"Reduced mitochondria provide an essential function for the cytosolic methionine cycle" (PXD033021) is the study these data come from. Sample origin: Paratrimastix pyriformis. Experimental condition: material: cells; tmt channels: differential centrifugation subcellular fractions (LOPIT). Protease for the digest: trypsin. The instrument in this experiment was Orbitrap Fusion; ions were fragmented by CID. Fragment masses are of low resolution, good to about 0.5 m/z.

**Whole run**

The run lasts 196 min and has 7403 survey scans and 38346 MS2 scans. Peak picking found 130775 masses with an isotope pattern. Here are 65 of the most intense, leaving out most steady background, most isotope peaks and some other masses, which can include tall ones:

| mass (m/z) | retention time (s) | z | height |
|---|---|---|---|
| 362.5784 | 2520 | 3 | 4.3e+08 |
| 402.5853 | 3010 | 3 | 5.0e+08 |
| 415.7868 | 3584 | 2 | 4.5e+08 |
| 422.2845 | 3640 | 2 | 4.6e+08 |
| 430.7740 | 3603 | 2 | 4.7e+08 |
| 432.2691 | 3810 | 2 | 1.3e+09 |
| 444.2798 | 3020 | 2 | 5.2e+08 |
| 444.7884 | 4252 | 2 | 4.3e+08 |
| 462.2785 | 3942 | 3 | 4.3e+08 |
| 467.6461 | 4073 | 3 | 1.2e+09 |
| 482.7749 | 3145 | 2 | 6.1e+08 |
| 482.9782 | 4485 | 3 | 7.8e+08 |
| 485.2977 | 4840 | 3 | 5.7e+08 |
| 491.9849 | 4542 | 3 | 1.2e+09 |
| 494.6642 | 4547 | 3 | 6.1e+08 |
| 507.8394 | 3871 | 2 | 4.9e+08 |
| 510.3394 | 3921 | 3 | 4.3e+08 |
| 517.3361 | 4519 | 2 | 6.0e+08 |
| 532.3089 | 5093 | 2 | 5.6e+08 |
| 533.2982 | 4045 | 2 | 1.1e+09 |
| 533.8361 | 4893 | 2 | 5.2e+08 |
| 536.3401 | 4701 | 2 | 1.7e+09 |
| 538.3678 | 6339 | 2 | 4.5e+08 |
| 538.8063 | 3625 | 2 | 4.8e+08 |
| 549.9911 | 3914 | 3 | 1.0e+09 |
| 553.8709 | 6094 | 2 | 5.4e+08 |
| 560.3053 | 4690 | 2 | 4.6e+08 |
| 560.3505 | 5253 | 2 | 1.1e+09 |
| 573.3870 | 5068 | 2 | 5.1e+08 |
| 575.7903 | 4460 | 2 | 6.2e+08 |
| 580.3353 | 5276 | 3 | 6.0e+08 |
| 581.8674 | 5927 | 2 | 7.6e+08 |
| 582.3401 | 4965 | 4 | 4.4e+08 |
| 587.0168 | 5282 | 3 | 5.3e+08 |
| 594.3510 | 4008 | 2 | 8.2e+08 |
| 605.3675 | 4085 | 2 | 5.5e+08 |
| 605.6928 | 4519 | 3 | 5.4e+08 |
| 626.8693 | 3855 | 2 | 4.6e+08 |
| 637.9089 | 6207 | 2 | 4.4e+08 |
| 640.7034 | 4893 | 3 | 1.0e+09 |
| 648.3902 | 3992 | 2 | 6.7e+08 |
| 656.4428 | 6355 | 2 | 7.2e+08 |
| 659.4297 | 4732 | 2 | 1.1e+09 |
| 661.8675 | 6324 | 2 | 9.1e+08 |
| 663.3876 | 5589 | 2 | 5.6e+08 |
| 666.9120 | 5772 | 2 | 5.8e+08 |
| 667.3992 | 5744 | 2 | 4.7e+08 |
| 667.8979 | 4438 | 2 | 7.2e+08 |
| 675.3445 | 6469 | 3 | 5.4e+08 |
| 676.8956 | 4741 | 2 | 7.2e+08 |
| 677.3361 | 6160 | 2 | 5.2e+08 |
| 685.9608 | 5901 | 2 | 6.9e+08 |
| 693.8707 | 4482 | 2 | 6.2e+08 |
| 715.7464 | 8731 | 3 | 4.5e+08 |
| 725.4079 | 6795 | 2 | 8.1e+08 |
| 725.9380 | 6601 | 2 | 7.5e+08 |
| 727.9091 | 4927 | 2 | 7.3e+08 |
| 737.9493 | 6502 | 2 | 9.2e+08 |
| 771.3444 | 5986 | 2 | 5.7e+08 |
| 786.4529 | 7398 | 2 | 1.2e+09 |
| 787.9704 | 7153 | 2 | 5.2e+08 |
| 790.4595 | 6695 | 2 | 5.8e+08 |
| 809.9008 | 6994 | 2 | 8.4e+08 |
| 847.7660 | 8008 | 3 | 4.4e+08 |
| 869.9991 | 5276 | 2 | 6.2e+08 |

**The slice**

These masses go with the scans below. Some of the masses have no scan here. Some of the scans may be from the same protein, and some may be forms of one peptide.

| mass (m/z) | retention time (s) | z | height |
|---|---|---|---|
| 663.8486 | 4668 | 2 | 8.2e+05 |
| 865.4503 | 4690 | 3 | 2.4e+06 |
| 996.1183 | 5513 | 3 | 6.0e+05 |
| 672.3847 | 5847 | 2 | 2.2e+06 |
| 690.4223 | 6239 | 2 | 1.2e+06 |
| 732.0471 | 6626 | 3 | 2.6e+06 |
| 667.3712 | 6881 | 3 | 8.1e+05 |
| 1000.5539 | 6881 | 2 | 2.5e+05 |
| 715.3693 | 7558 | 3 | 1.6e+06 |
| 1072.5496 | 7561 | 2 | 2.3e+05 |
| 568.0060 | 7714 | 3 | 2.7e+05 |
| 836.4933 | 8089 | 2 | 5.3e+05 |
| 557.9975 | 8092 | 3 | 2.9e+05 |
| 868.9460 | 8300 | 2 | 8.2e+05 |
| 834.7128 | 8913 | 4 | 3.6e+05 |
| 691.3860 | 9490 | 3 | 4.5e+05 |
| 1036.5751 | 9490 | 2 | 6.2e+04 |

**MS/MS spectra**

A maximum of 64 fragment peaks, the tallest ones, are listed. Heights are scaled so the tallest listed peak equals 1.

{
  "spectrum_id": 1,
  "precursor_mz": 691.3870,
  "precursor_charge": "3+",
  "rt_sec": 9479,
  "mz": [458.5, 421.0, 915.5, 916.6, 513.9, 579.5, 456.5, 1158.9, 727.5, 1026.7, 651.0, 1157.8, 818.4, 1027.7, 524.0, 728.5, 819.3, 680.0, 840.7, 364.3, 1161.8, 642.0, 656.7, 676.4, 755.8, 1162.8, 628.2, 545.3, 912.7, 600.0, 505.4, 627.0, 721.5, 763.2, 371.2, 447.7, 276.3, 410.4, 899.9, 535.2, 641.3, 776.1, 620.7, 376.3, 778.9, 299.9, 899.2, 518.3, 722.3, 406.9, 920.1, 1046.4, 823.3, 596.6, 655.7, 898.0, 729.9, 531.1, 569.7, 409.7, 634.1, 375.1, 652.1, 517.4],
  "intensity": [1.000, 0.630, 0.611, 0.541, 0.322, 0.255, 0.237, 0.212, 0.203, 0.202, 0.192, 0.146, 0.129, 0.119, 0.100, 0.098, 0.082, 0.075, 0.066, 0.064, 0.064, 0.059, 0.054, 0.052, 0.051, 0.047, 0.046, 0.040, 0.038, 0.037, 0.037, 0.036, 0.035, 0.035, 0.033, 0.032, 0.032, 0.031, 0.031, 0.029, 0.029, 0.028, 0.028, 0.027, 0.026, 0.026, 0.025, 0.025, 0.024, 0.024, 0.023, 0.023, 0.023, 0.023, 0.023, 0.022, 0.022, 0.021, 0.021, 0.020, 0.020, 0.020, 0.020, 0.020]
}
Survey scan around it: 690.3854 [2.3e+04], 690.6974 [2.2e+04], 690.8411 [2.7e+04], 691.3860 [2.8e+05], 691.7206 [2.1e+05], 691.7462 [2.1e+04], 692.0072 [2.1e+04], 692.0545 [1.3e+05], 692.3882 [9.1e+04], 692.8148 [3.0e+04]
Best candidate: (tmt)-LLAEAIADMPPGFAAVTR (very high)
Annotation:
| m/z | ion |
|---|---|
| 276.3 | y2 |
| 421.0 | b6^2 |
| 456.5 | b2 |
| 458.5 | y9^2 |
| 513.9 | b8^2 |
| 517.4 | y5 |
| 524.0 | y10^2 |
| 579.5 | b9^2 |
| 656.7 | b4 |
| 721.5 | y7 |
| 727.5 | b5 |
| 728.5 | b5+i |
| 818.4 | y8 |
| 819.3 | y8+i |
| 840.7 | b6 |
| 899.2 | b16^2 |
| 915.5 | y9 |
| 1026.7 | b8 |
| 1027.7 | b8+i |
| 1157.8 | b9 |
| 1161.8 | y11 |
| 1162.8 | y11+i |

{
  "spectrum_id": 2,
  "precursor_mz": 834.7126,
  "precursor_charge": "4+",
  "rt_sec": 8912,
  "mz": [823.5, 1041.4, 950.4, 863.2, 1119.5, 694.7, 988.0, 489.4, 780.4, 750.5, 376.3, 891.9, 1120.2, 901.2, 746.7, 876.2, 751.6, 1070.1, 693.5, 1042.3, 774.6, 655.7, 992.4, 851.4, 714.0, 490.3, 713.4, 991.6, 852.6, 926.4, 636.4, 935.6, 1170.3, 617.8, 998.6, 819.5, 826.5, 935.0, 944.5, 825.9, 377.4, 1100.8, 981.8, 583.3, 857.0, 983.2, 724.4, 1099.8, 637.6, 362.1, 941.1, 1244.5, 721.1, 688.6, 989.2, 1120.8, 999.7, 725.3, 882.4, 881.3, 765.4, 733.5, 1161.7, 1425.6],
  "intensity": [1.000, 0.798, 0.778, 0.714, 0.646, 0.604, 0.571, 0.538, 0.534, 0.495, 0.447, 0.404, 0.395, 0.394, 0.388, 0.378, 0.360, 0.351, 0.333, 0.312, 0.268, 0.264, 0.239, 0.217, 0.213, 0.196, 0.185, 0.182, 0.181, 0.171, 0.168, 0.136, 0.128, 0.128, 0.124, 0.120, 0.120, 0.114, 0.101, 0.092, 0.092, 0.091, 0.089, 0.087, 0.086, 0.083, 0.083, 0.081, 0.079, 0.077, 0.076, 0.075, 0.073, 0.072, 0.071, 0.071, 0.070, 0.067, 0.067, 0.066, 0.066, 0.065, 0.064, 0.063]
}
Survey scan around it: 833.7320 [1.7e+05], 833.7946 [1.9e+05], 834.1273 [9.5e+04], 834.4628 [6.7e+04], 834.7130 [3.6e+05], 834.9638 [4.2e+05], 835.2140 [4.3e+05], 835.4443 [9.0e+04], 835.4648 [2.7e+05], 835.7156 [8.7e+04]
Best candidate: (tmt)-ALLQSERPDAENEVSLVGVTFTGGFLK(tmt) (very high)
Annotation:
| m/z | ion |
|---|---|
| 376.3 | y1 |
| 377.4 | y1+i |
| 489.4 | y2 |
| 490.3 | y2+i |
| 636.4 | y3 |
| 637.6 | y3+i |
| 693.5 | y4 |
| 724.4 | b5-H2O |
| 733.5 | y5-NH3 |
| 750.5 | y5 |
| 851.4 | y6 |
| 882.4 | b14-H2O^2 |
| 891.9 | b14^2 or y15^2 |
| 935.0 | b15^2 |
| 991.6 | b16^2 |
| 998.6 | y7 |
| 999.7 | y7+i |
| 1041.4 | b17^2 |
| 1099.8 | y8 |
| 1119.5 | b19^2 |

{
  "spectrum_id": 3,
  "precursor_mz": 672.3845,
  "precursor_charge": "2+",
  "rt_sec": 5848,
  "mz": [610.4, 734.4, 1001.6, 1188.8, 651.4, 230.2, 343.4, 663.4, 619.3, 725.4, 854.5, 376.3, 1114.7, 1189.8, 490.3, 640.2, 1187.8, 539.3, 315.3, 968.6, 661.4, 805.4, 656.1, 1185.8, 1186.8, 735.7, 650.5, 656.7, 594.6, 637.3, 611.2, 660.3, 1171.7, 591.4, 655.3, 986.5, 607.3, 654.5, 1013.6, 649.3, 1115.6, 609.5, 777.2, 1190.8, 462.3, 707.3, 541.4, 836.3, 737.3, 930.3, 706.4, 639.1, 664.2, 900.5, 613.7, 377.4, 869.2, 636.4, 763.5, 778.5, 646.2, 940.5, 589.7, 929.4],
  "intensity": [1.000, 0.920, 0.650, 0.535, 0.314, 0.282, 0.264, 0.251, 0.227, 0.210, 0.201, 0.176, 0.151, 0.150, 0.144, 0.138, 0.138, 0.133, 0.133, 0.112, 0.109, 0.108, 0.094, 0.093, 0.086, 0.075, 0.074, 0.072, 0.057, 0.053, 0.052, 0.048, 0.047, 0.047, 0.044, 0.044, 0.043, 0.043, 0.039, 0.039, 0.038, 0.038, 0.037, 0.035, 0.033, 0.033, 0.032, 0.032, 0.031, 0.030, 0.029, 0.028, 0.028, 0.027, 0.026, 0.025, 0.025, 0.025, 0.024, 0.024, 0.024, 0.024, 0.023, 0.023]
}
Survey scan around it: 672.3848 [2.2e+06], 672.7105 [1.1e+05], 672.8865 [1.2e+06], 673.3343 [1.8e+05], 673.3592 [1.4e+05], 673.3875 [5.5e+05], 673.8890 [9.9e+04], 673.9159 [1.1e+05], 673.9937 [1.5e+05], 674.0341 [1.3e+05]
Best candidate: (tmt)-IFEDAYK(tmt) (very high)
Annotation:
| m/z | ion |
|---|---|
| 315.3 | a1 |
| 343.4 | b1 |
| 376.3 | y1 |
| 377.4 | y1+i |
| 462.3 | a2 |
| 490.3 | b2 |
| 539.3 | y2 |
| 591.4 | a3 |
| 610.4 | y3 |
| 611.2 | y3+i |
| 619.3 | b3 |
| 663.4 | precursor-H2O^2 |
| 706.4 | a4 |
| 725.4 | y4 |
| 734.4 | b4 |
| 805.4 | b5 |
| 854.5 | y5 |
| 940.5 | a6 |
| 968.6 | b6 |
| 1001.6 | y6 |

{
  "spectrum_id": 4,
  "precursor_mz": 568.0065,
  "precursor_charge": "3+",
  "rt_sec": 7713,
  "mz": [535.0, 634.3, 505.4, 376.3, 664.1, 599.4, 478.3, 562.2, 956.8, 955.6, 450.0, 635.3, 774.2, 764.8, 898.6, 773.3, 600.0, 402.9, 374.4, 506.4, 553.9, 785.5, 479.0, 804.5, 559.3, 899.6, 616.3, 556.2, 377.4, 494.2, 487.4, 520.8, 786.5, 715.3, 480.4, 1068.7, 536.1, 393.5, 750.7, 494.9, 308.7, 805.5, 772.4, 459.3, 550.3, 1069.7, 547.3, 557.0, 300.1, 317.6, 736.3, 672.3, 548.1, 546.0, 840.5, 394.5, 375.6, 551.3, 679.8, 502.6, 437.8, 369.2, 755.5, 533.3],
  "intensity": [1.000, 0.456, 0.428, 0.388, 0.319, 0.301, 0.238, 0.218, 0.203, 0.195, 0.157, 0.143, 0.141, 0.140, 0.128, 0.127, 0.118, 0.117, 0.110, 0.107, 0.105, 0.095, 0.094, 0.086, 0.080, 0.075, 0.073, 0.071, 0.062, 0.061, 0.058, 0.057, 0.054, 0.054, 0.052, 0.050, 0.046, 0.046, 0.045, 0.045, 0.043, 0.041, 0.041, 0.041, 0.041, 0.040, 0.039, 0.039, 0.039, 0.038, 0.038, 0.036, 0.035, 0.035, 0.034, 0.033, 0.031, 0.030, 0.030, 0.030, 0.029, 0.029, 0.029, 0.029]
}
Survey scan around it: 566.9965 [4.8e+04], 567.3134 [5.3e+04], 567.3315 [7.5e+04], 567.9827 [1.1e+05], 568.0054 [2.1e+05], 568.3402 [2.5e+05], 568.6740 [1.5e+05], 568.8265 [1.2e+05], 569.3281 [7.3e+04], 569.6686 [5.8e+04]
Best candidate: (tmt)-IEAELLGIEEK(tmt) (very high)
Annotation:
| m/z | ion |
|---|---|
| 374.4 | y4^2 |
| 376.3 | y1 |
| 377.4 | y1+i |
| 402.9 | y5^2 |
| 450.0 | b6^2 |
| 459.3 | y6^2 |
| 478.3 | b7^2 |
| 487.4 | y2-H2O |
| 505.4 | y2 |
| 506.4 | y2+i |
| 535.0 | b8^2 |
| 562.2 | precursor-H2O^3 |
| 599.4 | b9^2 |
| 634.3 | y3 |
| 635.3 | y3+i |
| 664.1 | b10^2 |
| 785.5 | b5 |
| 804.5 | y5 |
| 805.5 | y5+i |
| 898.6 | b6 |
| 899.6 | b6+i |
| 955.6 | b7 |
| 1068.7 | b8 |
| 1069.7 | b8+i |

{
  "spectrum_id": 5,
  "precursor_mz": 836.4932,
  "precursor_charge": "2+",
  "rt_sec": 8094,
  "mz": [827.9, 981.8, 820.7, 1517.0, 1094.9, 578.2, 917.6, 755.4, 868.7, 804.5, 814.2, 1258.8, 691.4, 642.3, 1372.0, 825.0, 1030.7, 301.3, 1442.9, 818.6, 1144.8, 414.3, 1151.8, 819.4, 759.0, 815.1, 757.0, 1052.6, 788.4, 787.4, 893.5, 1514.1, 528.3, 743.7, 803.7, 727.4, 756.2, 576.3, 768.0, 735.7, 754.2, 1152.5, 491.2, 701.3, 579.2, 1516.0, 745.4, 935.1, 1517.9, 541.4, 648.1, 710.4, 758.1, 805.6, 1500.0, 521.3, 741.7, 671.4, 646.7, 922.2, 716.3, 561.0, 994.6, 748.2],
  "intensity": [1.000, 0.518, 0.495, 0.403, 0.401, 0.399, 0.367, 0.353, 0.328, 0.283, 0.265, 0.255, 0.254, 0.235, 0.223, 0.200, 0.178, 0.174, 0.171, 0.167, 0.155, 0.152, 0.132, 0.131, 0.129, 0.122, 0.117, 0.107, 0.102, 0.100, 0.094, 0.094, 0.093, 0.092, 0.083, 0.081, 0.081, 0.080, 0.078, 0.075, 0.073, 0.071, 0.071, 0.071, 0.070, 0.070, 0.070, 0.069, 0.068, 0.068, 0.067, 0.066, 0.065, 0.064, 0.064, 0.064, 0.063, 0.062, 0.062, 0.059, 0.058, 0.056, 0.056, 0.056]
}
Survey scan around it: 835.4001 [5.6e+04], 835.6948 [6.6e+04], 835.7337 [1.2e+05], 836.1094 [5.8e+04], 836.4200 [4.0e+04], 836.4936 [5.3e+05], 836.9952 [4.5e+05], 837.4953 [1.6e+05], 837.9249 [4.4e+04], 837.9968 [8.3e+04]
Best candidate: (tmt)-ALNNILLIGMTNR (very high)
Annotation:
| m/z | ion |
|---|---|
| 301.3 | b1 |
| 414.3 | b2 |
| 521.3 | y4 |
| 528.3 | b3 |
| 578.2 | y5 |
| 579.2 | y5+i |
| 642.3 | b4 |
| 691.4 | y6 |
| 727.4 | a5 |
| 755.4 | b5 |
| 756.2 | b5+i |
| 804.5 | y7 |
| 805.6 | y7+i |
| 827.9 | precursor-H2O^2 |
| 868.7 | b6 |
| 917.6 | y8 |
| 981.8 | b7 |
| 1030.7 | y9 |
| 1094.9 | b8 |
| 1144.8 | y10 |
| 1151.8 | b9 |
| 1258.8 | y11 |
| 1372.0 | y12 |

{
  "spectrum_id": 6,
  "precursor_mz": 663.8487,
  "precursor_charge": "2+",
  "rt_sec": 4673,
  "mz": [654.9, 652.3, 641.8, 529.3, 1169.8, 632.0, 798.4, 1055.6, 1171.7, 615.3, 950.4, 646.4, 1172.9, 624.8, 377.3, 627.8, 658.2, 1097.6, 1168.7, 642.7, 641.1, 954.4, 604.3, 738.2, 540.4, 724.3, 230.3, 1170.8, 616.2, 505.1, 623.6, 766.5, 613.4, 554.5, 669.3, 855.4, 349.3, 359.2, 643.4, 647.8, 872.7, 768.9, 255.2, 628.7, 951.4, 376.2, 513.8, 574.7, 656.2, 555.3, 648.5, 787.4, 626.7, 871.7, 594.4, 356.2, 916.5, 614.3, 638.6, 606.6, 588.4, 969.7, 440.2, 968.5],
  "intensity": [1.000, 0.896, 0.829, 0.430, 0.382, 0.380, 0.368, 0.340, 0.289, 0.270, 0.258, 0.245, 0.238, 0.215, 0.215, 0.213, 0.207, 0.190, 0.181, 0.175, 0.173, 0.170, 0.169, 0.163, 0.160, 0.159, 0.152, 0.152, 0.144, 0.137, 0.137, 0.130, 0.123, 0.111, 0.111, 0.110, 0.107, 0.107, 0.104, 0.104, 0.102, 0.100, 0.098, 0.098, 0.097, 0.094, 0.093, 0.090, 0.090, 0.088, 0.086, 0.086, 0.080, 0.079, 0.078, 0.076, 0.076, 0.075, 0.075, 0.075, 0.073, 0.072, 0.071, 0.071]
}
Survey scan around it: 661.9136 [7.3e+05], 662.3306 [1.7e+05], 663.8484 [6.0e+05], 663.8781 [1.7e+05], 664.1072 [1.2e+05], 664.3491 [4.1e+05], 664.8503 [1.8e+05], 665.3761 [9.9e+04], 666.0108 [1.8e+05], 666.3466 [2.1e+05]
Best candidate: (tmt)-FYEEGVTPR (very high)
Annotation:
| m/z | ion |
|---|---|
| 255.2 | y2-NH3 |
| 349.3 | a1 |
| 356.2 | y3-NH3 |
| 377.3 | b1 |
| 529.3 | y5 |
| 540.4 | b2 |
| 654.9 | precursor-H2O^2 |
| 658.2 | y6 |
| 669.3 | b3 |
| 787.4 | y7 |
| 798.4 | b4 |
| 855.4 | b5 |
| 950.4 | y8 |
| 951.4 | y8+i |
| 954.4 | b6 |
| 1055.6 | b7 |

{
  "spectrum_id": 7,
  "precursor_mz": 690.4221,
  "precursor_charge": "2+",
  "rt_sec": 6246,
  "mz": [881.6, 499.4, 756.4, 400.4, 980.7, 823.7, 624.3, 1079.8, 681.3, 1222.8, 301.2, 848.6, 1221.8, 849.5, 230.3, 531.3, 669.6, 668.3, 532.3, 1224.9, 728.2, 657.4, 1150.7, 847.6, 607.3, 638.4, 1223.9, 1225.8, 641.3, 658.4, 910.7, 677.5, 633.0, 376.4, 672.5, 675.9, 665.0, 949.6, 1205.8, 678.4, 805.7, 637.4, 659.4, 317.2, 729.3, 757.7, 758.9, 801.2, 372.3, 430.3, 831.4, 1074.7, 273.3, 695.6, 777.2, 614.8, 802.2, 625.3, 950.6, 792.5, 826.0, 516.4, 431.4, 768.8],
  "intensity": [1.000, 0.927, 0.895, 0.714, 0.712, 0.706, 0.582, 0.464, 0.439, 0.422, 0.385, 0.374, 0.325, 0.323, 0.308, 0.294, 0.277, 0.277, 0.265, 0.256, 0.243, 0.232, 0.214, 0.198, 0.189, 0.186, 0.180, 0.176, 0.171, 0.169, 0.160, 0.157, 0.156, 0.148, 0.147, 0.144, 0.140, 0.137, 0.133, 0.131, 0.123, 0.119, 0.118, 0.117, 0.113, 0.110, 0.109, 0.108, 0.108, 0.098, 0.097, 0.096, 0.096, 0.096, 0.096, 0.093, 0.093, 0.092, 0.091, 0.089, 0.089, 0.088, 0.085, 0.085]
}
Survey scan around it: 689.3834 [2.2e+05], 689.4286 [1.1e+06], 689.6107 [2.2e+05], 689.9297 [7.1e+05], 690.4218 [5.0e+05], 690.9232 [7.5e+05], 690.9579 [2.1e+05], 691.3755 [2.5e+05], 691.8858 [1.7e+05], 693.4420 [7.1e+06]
Best candidate: (tmt)-AVVWAPGPVVR (very high)
Annotation:
| m/z | ion |
|---|---|
| 273.3 | a1 |
| 301.2 | b1 |
| 372.3 | a2 |
| 400.4 | b2 |
| 499.4 | b3 |
| 624.3 | y6 |
| 625.3 | y6+i |
| 657.4 | a4 |
| 681.3 | precursor-H2O^2 |
| 695.6 | y7 |
| 756.4 | b5 |
| 881.6 | y8 |
| 910.7 | b7 |
| 980.7 | y9 |
| 1079.8 | y10 |
| 1205.8 | b10 |

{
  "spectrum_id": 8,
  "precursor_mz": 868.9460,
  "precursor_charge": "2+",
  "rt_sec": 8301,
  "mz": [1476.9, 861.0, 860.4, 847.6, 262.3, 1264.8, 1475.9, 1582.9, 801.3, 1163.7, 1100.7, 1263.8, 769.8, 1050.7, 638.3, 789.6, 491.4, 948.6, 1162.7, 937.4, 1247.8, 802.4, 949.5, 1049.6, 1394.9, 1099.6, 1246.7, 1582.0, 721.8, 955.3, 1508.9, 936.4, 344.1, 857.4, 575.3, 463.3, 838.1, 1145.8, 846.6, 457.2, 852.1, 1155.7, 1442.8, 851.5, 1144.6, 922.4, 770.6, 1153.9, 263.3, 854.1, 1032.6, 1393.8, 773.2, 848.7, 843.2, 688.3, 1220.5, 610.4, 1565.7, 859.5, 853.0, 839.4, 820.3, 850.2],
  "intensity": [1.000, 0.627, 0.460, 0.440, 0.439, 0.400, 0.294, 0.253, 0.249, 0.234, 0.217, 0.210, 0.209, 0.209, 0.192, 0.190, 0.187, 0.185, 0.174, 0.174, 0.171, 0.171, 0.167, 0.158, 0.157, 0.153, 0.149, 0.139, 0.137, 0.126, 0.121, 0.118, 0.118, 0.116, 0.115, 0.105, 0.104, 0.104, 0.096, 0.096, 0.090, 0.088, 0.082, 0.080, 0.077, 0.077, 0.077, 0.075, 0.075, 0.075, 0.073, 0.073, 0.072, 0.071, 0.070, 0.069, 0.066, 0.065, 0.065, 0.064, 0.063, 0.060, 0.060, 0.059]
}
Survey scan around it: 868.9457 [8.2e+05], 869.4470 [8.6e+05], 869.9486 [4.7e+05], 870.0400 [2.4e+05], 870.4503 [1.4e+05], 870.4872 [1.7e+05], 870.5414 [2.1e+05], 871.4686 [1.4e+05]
Best candidate: (tmt)-NFFYFTITPDSR (very high)
Annotation:
| m/z | ion |
|---|---|
| 262.3 | y2 |
| 457.2 | y4-NH3 |
| 463.3 | a2 |
| 491.4 | b2 |
| 575.3 | y5 |
| 610.4 | a3 |
| 638.3 | b3 |
| 789.6 | y7 |
| 860.4 | precursor-H2O^2 |
| 936.4 | y8 |
| 948.6 | b5 |
| 1032.6 | b6-NH3 |
| 1049.6 | b6 |
| 1099.6 | y9 |
| 1144.6 | b7-H2O |
| 1162.7 | b7 |
| 1246.7 | y10 |
| 1263.8 | b8 |
| 1393.8 | y11 |
| 1475.9 | b10 |

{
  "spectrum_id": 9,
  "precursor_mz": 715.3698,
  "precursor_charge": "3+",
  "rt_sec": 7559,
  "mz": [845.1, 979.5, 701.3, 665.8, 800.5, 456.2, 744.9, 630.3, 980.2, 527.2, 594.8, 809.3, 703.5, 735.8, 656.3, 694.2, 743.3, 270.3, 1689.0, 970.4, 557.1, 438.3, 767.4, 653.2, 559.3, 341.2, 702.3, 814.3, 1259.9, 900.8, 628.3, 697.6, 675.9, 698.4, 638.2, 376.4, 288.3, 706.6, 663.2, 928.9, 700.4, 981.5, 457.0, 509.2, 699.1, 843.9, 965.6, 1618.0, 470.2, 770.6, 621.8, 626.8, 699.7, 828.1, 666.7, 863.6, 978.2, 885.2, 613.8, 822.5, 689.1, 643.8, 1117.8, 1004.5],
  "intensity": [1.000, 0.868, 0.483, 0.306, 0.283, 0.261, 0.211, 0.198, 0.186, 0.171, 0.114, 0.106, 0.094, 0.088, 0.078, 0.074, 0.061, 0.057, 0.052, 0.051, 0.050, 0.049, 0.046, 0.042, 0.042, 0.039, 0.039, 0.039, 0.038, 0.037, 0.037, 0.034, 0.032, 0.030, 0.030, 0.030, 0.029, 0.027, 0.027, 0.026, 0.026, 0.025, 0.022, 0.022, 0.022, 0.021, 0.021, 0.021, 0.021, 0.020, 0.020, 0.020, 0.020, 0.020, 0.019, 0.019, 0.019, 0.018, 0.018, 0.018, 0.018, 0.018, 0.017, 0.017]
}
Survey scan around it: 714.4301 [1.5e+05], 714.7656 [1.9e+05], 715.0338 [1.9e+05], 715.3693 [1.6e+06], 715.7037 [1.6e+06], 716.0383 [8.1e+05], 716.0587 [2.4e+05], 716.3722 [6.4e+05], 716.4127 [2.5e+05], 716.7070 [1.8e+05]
Best candidate: (tmt)-ATASTDEVLAAAASEAPATPA (high)
Annotation:
| m/z | ion |
|---|---|
| 341.2 | y4-H2O |
| 438.3 | y5-H2O |
| 456.2 | y5 |
| 457.0 | y5+i |
| 509.2 | y6-H2O |
| 527.2 | y6 |
| 594.8 | b10^2 |
| 630.3 | b11^2 |
| 638.2 | y7-H2O |
| 656.3 | y7 |
| 665.8 | b12^2 |
| 701.3 | b13^2 |
| 735.8 | b14-H2O^2 |
| 743.3 | y8 |
| 744.9 | b14^2 |
| 800.5 | b15-H2O^2 |
| 809.3 | b15^2 |
| 814.3 | y9 |
| 845.1 | b16^2 |
| 928.9 | b18^2 |
| 979.5 | b19^2 |
| 1004.5 | b8 |

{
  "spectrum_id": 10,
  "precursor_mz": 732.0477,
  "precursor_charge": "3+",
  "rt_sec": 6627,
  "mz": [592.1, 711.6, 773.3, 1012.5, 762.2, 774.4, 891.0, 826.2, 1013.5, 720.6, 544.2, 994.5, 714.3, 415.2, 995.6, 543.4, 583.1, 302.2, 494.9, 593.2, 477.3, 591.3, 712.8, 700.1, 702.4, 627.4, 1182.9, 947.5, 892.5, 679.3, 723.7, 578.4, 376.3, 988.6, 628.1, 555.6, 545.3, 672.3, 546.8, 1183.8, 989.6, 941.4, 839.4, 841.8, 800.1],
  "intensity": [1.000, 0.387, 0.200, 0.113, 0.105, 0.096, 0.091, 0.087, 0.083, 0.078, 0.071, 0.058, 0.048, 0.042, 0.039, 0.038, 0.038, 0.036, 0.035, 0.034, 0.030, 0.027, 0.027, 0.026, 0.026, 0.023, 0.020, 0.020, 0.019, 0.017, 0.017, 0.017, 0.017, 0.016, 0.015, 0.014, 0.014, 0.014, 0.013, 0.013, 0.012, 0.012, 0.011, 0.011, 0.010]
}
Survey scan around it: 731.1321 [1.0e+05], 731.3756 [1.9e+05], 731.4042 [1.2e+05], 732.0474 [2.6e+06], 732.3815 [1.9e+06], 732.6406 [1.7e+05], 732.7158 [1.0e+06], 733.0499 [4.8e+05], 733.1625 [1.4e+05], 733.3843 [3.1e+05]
Best candidate: (ac)-MQIEQTPAAPPPPDTTTK(tmt) (very high)
Annotation:
| m/z | ion |
|---|---|
| 302.2 | b2 |
| 415.2 | b3 |
| 477.3 | y2 |
| 494.9 | y7^2 |
| 543.4 | y8^2 |
| 544.2 | b4 |
| 545.3 | b4+i |
| 592.1 | y9^2 |
| 627.4 | y10^2 |
| 672.3 | b5 |
| 702.4 | y12-H2O^2 |
| 711.6 | y12^2 |
| 762.2 | y13^2 |
| 773.3 | b6 |
| 774.4 | b6+i |
| 826.2 | y14^2 |
| 941.4 | b8 |
| 994.5 | b9-H2O |
| 995.6 | b9-H2O+i |
| 1012.5 | b9 |
| 1013.5 | b9+i |

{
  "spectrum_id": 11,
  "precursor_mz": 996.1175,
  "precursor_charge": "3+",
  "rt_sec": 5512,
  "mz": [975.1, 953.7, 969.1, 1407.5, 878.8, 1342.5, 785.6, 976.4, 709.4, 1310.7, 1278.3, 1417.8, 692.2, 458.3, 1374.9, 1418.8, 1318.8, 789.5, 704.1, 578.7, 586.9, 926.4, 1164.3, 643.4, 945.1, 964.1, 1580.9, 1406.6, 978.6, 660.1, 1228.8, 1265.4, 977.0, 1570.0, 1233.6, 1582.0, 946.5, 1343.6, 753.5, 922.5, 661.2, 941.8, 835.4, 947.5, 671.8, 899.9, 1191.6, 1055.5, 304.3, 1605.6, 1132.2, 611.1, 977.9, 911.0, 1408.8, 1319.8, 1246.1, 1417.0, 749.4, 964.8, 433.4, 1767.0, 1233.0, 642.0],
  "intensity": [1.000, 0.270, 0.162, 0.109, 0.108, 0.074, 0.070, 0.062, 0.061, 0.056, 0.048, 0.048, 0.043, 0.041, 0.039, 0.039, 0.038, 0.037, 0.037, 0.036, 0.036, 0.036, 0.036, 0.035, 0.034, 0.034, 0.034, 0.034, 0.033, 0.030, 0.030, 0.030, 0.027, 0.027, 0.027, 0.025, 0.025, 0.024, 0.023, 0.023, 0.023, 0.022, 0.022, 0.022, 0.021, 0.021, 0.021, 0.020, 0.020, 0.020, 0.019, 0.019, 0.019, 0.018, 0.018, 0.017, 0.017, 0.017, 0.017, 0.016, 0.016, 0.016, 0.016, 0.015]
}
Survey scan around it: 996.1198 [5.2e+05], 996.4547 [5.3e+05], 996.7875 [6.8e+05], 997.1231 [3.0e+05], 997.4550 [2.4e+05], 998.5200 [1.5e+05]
Best candidate: (tmt)-IDSFGENPTQVYGEM(ox)M(ox)HEQVEER (very high)
Annotation:
| m/z | ion |
|---|---|
| 304.3 | y2 |
| 458.3 | b2 |
| 643.4 | y5-NH3 |
| 709.4 | b11^2 |
| 785.6 | y12^2 |
| 789.5 | y6 |
| 878.8 | b6 |
| 926.4 | y7 |
| 1164.3 | b18^2 |
| 1265.4 | y21^2 |
| 1318.8 | b10 |
| 1319.8 | b10+i |
| 1342.5 | b21^2 |
| 1417.8 | b11 |
| 1418.8 | b11+i |
| 1580.9 | b12 |
| 1582.0 | b12+i |
| 1767.0 | b14 |

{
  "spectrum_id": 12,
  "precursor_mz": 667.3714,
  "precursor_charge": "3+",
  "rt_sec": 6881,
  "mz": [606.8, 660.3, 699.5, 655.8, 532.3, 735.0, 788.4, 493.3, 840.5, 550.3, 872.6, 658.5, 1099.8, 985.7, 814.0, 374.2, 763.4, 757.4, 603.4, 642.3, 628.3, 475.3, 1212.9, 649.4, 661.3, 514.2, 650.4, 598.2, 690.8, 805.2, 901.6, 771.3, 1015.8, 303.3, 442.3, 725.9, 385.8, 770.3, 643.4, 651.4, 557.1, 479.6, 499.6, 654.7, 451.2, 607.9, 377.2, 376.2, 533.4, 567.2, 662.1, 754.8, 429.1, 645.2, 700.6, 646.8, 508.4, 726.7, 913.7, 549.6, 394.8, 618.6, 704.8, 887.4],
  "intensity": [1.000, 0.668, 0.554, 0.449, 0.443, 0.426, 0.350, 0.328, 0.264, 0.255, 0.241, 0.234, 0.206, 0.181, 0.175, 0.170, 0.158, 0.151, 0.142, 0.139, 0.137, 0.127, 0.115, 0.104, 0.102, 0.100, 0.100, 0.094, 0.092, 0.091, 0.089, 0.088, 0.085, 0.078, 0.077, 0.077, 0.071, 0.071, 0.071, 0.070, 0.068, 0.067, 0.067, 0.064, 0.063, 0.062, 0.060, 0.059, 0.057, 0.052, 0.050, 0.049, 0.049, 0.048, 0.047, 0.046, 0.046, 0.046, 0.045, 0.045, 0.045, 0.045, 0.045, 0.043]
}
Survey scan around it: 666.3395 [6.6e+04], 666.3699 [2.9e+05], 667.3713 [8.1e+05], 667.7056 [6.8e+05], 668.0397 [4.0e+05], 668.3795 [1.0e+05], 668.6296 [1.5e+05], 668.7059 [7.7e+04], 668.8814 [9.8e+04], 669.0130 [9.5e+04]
Best candidate: (tmt)-LVSVEDLNLQGAGTAQR (very high)
Annotation:
| m/z | ion |
|---|---|
| 303.3 | y2 |
| 374.2 | y3 |
| 394.8 | y8^2 |
| 451.2 | y9^2 |
| 475.3 | y4 |
| 493.3 | b7^2 |
| 508.4 | y10^2 |
| 514.2 | y5-H2O |
| 532.3 | y5 |
| 533.4 | y5+i |
| 550.3 | b8^2 |
| 603.4 | y6 |
| 606.8 | b9^2 |
| 628.3 | b4 |
| 642.3 | y7-H2O |
| 643.4 | y7-H2O+i |
| 660.3 | y7 |
| 661.3 | y7+i |
| 699.5 | b11^2 |
| 725.9 | b12-H2O^2 |
| 735.0 | b12^2 |
| 757.4 | b5 |
| 763.4 | b13^2 |
| 788.4 | y8 |
| 805.2 | b14-H2O^2 |
| 814.0 | b14^2 |
| 840.5 | b15-H2O^2 |
| 872.6 | b6 |
| 901.6 | y9 |
| 913.7 | b16^2 |
| 985.7 | b7 |
| 1015.8 | y10 |
| 1099.8 | b8 |
| 1212.9 | b9 |

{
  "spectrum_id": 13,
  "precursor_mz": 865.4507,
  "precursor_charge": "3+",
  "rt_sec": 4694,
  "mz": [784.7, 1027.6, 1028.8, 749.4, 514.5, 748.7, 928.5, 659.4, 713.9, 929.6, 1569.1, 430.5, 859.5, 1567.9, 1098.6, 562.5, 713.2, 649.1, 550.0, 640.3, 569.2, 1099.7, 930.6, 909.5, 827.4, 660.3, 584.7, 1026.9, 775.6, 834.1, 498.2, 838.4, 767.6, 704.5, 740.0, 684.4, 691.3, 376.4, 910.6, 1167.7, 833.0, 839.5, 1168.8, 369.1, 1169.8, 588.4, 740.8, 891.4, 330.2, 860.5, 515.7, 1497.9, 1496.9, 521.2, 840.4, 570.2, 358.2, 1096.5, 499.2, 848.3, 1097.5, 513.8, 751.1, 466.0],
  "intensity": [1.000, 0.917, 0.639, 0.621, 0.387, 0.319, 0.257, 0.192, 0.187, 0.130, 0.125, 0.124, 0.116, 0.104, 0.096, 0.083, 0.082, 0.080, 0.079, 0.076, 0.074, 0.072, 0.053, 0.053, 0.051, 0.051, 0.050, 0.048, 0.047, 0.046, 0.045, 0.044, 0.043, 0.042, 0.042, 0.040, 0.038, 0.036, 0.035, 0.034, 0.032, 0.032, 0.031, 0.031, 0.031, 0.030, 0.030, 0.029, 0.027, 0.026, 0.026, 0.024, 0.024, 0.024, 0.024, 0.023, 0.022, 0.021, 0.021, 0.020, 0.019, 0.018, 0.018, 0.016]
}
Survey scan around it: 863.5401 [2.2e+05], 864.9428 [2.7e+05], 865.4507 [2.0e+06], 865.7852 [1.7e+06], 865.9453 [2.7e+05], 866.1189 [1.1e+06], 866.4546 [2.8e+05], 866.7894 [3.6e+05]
Best candidate: (tmt)-AASEAPATPAAEEAAPAPAEGEK(tmt) (very high)
Annotation:
| m/z | ion |
|---|---|
| 358.2 | y1-H2O |
| 376.4 | y1 |
| 430.5 | y6^2 |
| 514.5 | y8^2 |
| 550.0 | y9^2 |
| 562.5 | y3 |
| 588.4 | b4 |
| 649.1 | b12^2 |
| 659.4 | b5 |
| 660.3 | b5+i |
| 691.3 | y4 |
| 704.5 | b13-H2O^2 |
| 713.2 | b13^2 |
| 740.0 | b14-H2O^2 |
| 749.4 | b14^2 |
| 784.7 | b15^2 |
| 827.4 | b7 |
| 833.0 | b16^2 |
| 834.1 | y15^2 |
| 859.5 | y6 |
| 860.5 | y6+i |
| 928.5 | b8 |
| 929.6 | b8+i |
| 1027.6 | y8 |
| 1028.8 | y8+i |
| 1096.5 | b10 |
| 1097.5 | b10+i |
| 1098.6 | y9 |
| 1099.7 | y9+i |
| 1167.7 | b11 |
| 1168.8 | b11+i |
| 1496.9 | b14 |
| 1497.9 | b14+i |
| 1567.9 | b15 |

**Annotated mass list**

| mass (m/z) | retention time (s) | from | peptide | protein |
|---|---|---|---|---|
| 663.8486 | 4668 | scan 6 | (tmt)-FYEEGVTPR | Nucleolar protein 56 (A0ABQ8UBD6) |
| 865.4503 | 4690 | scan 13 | (tmt)-AASEAPATPAAEEAAPAPAEGEK(tmt) | Nucleolar protein 56 (A0ABQ8UBD6) |
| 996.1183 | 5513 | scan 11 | (tmt)-IDSFGENPTQVYGEM(ox)M(ox)HEQVEER | Nucleolar protein 56 (A0ABQ8UBD6) |
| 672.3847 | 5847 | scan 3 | (tmt)-IFEDAYK(tmt) | Vesicle-fusing ATPase (A0ABQ8UGM4) |
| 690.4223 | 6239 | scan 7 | (tmt)-AVVWAPGPVVR | DNA double-strand break repair Rad50 ATPase (A0ABQ8UKV2) |
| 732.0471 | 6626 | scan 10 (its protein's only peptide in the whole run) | (ac)-MQIEQTPAAPPPPDTTTK(tmt) | Serine/threonine-protein phosphatase PP1 isozyme 9 (A0ABQ8UUX6) (rests on one peptide) |
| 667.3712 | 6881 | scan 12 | (tmt)-LVSVEDLNLQGAGTAQR | Vesicle-fusing ATPase (A0ABQ8UGM4) |
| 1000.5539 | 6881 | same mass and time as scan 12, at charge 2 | (tmt)-LVSVEDLNLQGAGTAQR | Vesicle-fusing ATPase (A0ABQ8UGM4) |
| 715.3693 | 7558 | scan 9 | (tmt)-ATASTDEVLAAAASEAPATPA | Nucleolar protein 56 (A0ABQ8UBD6) |
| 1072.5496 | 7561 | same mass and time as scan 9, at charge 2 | (tmt)-ATASTDEVLAAAASEAPATPA | Nucleolar protein 56 (A0ABQ8UBD6) |
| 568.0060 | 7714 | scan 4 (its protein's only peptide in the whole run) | (tmt)-IEAELLGIEEK(tmt) | Serine/arginine repetitive matrix protein 2 (A0ABQ8UJS0) (rests on one peptide) |
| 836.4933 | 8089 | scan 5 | (tmt)-ALNNILLIGMTNR | Vesicle-fusing ATPase (A0ABQ8UGM4) |
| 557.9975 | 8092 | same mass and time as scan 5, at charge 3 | (tmt)-ALNNILLIGMTNR | Vesicle-fusing ATPase (A0ABQ8UGM4) |
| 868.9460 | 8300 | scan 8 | (tmt)-NFFYFTITPDSR | Vesicle-fusing ATPase (A0ABQ8UGM4) |
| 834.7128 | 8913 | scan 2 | (tmt)-ALLQSERPDAENEVSLVGVTFTGGFLK(tmt) | DNA double-strand break repair Rad50 ATPase (A0ABQ8UKV2) |
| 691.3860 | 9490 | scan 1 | (tmt)-LLAEAIADMPPGFAAVTR | DNA double-strand break repair Rad50 ATPase (A0ABQ8UKV2) |
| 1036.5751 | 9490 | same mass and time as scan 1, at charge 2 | (tmt)-LLAEAIADMPPGFAAVTR | DNA double-strand break repair Rad50 ATPase (A0ABQ8UKV2) |

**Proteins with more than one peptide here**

- Scans 1, 2 and 7: 3 peptides of DNA double-strand break repair Rad50 ATPase (PAPYR_5885, A0ABQ8UKV2). These scans cover residues 919-936, 1563-1573 and 1803-1829 of its 12595 residues.
- Scans 3, 5, 8 and 12: 4 peptides of Vesicle-fusing ATPase (PAPYR_7015, A0ABQ8UGM4). These scans cover residues 44-55, 385-397, 653-669 and 676-682 of its 845 residues.
- Scans 6, 9, 11 and 13: 4 peptides of Nucleolar protein 56 (PAPYR_10545, A0ABQ8UBD6). These scans cover residues 1197-1219, 1222-1230 and 1273-1306 of its 1322 residues.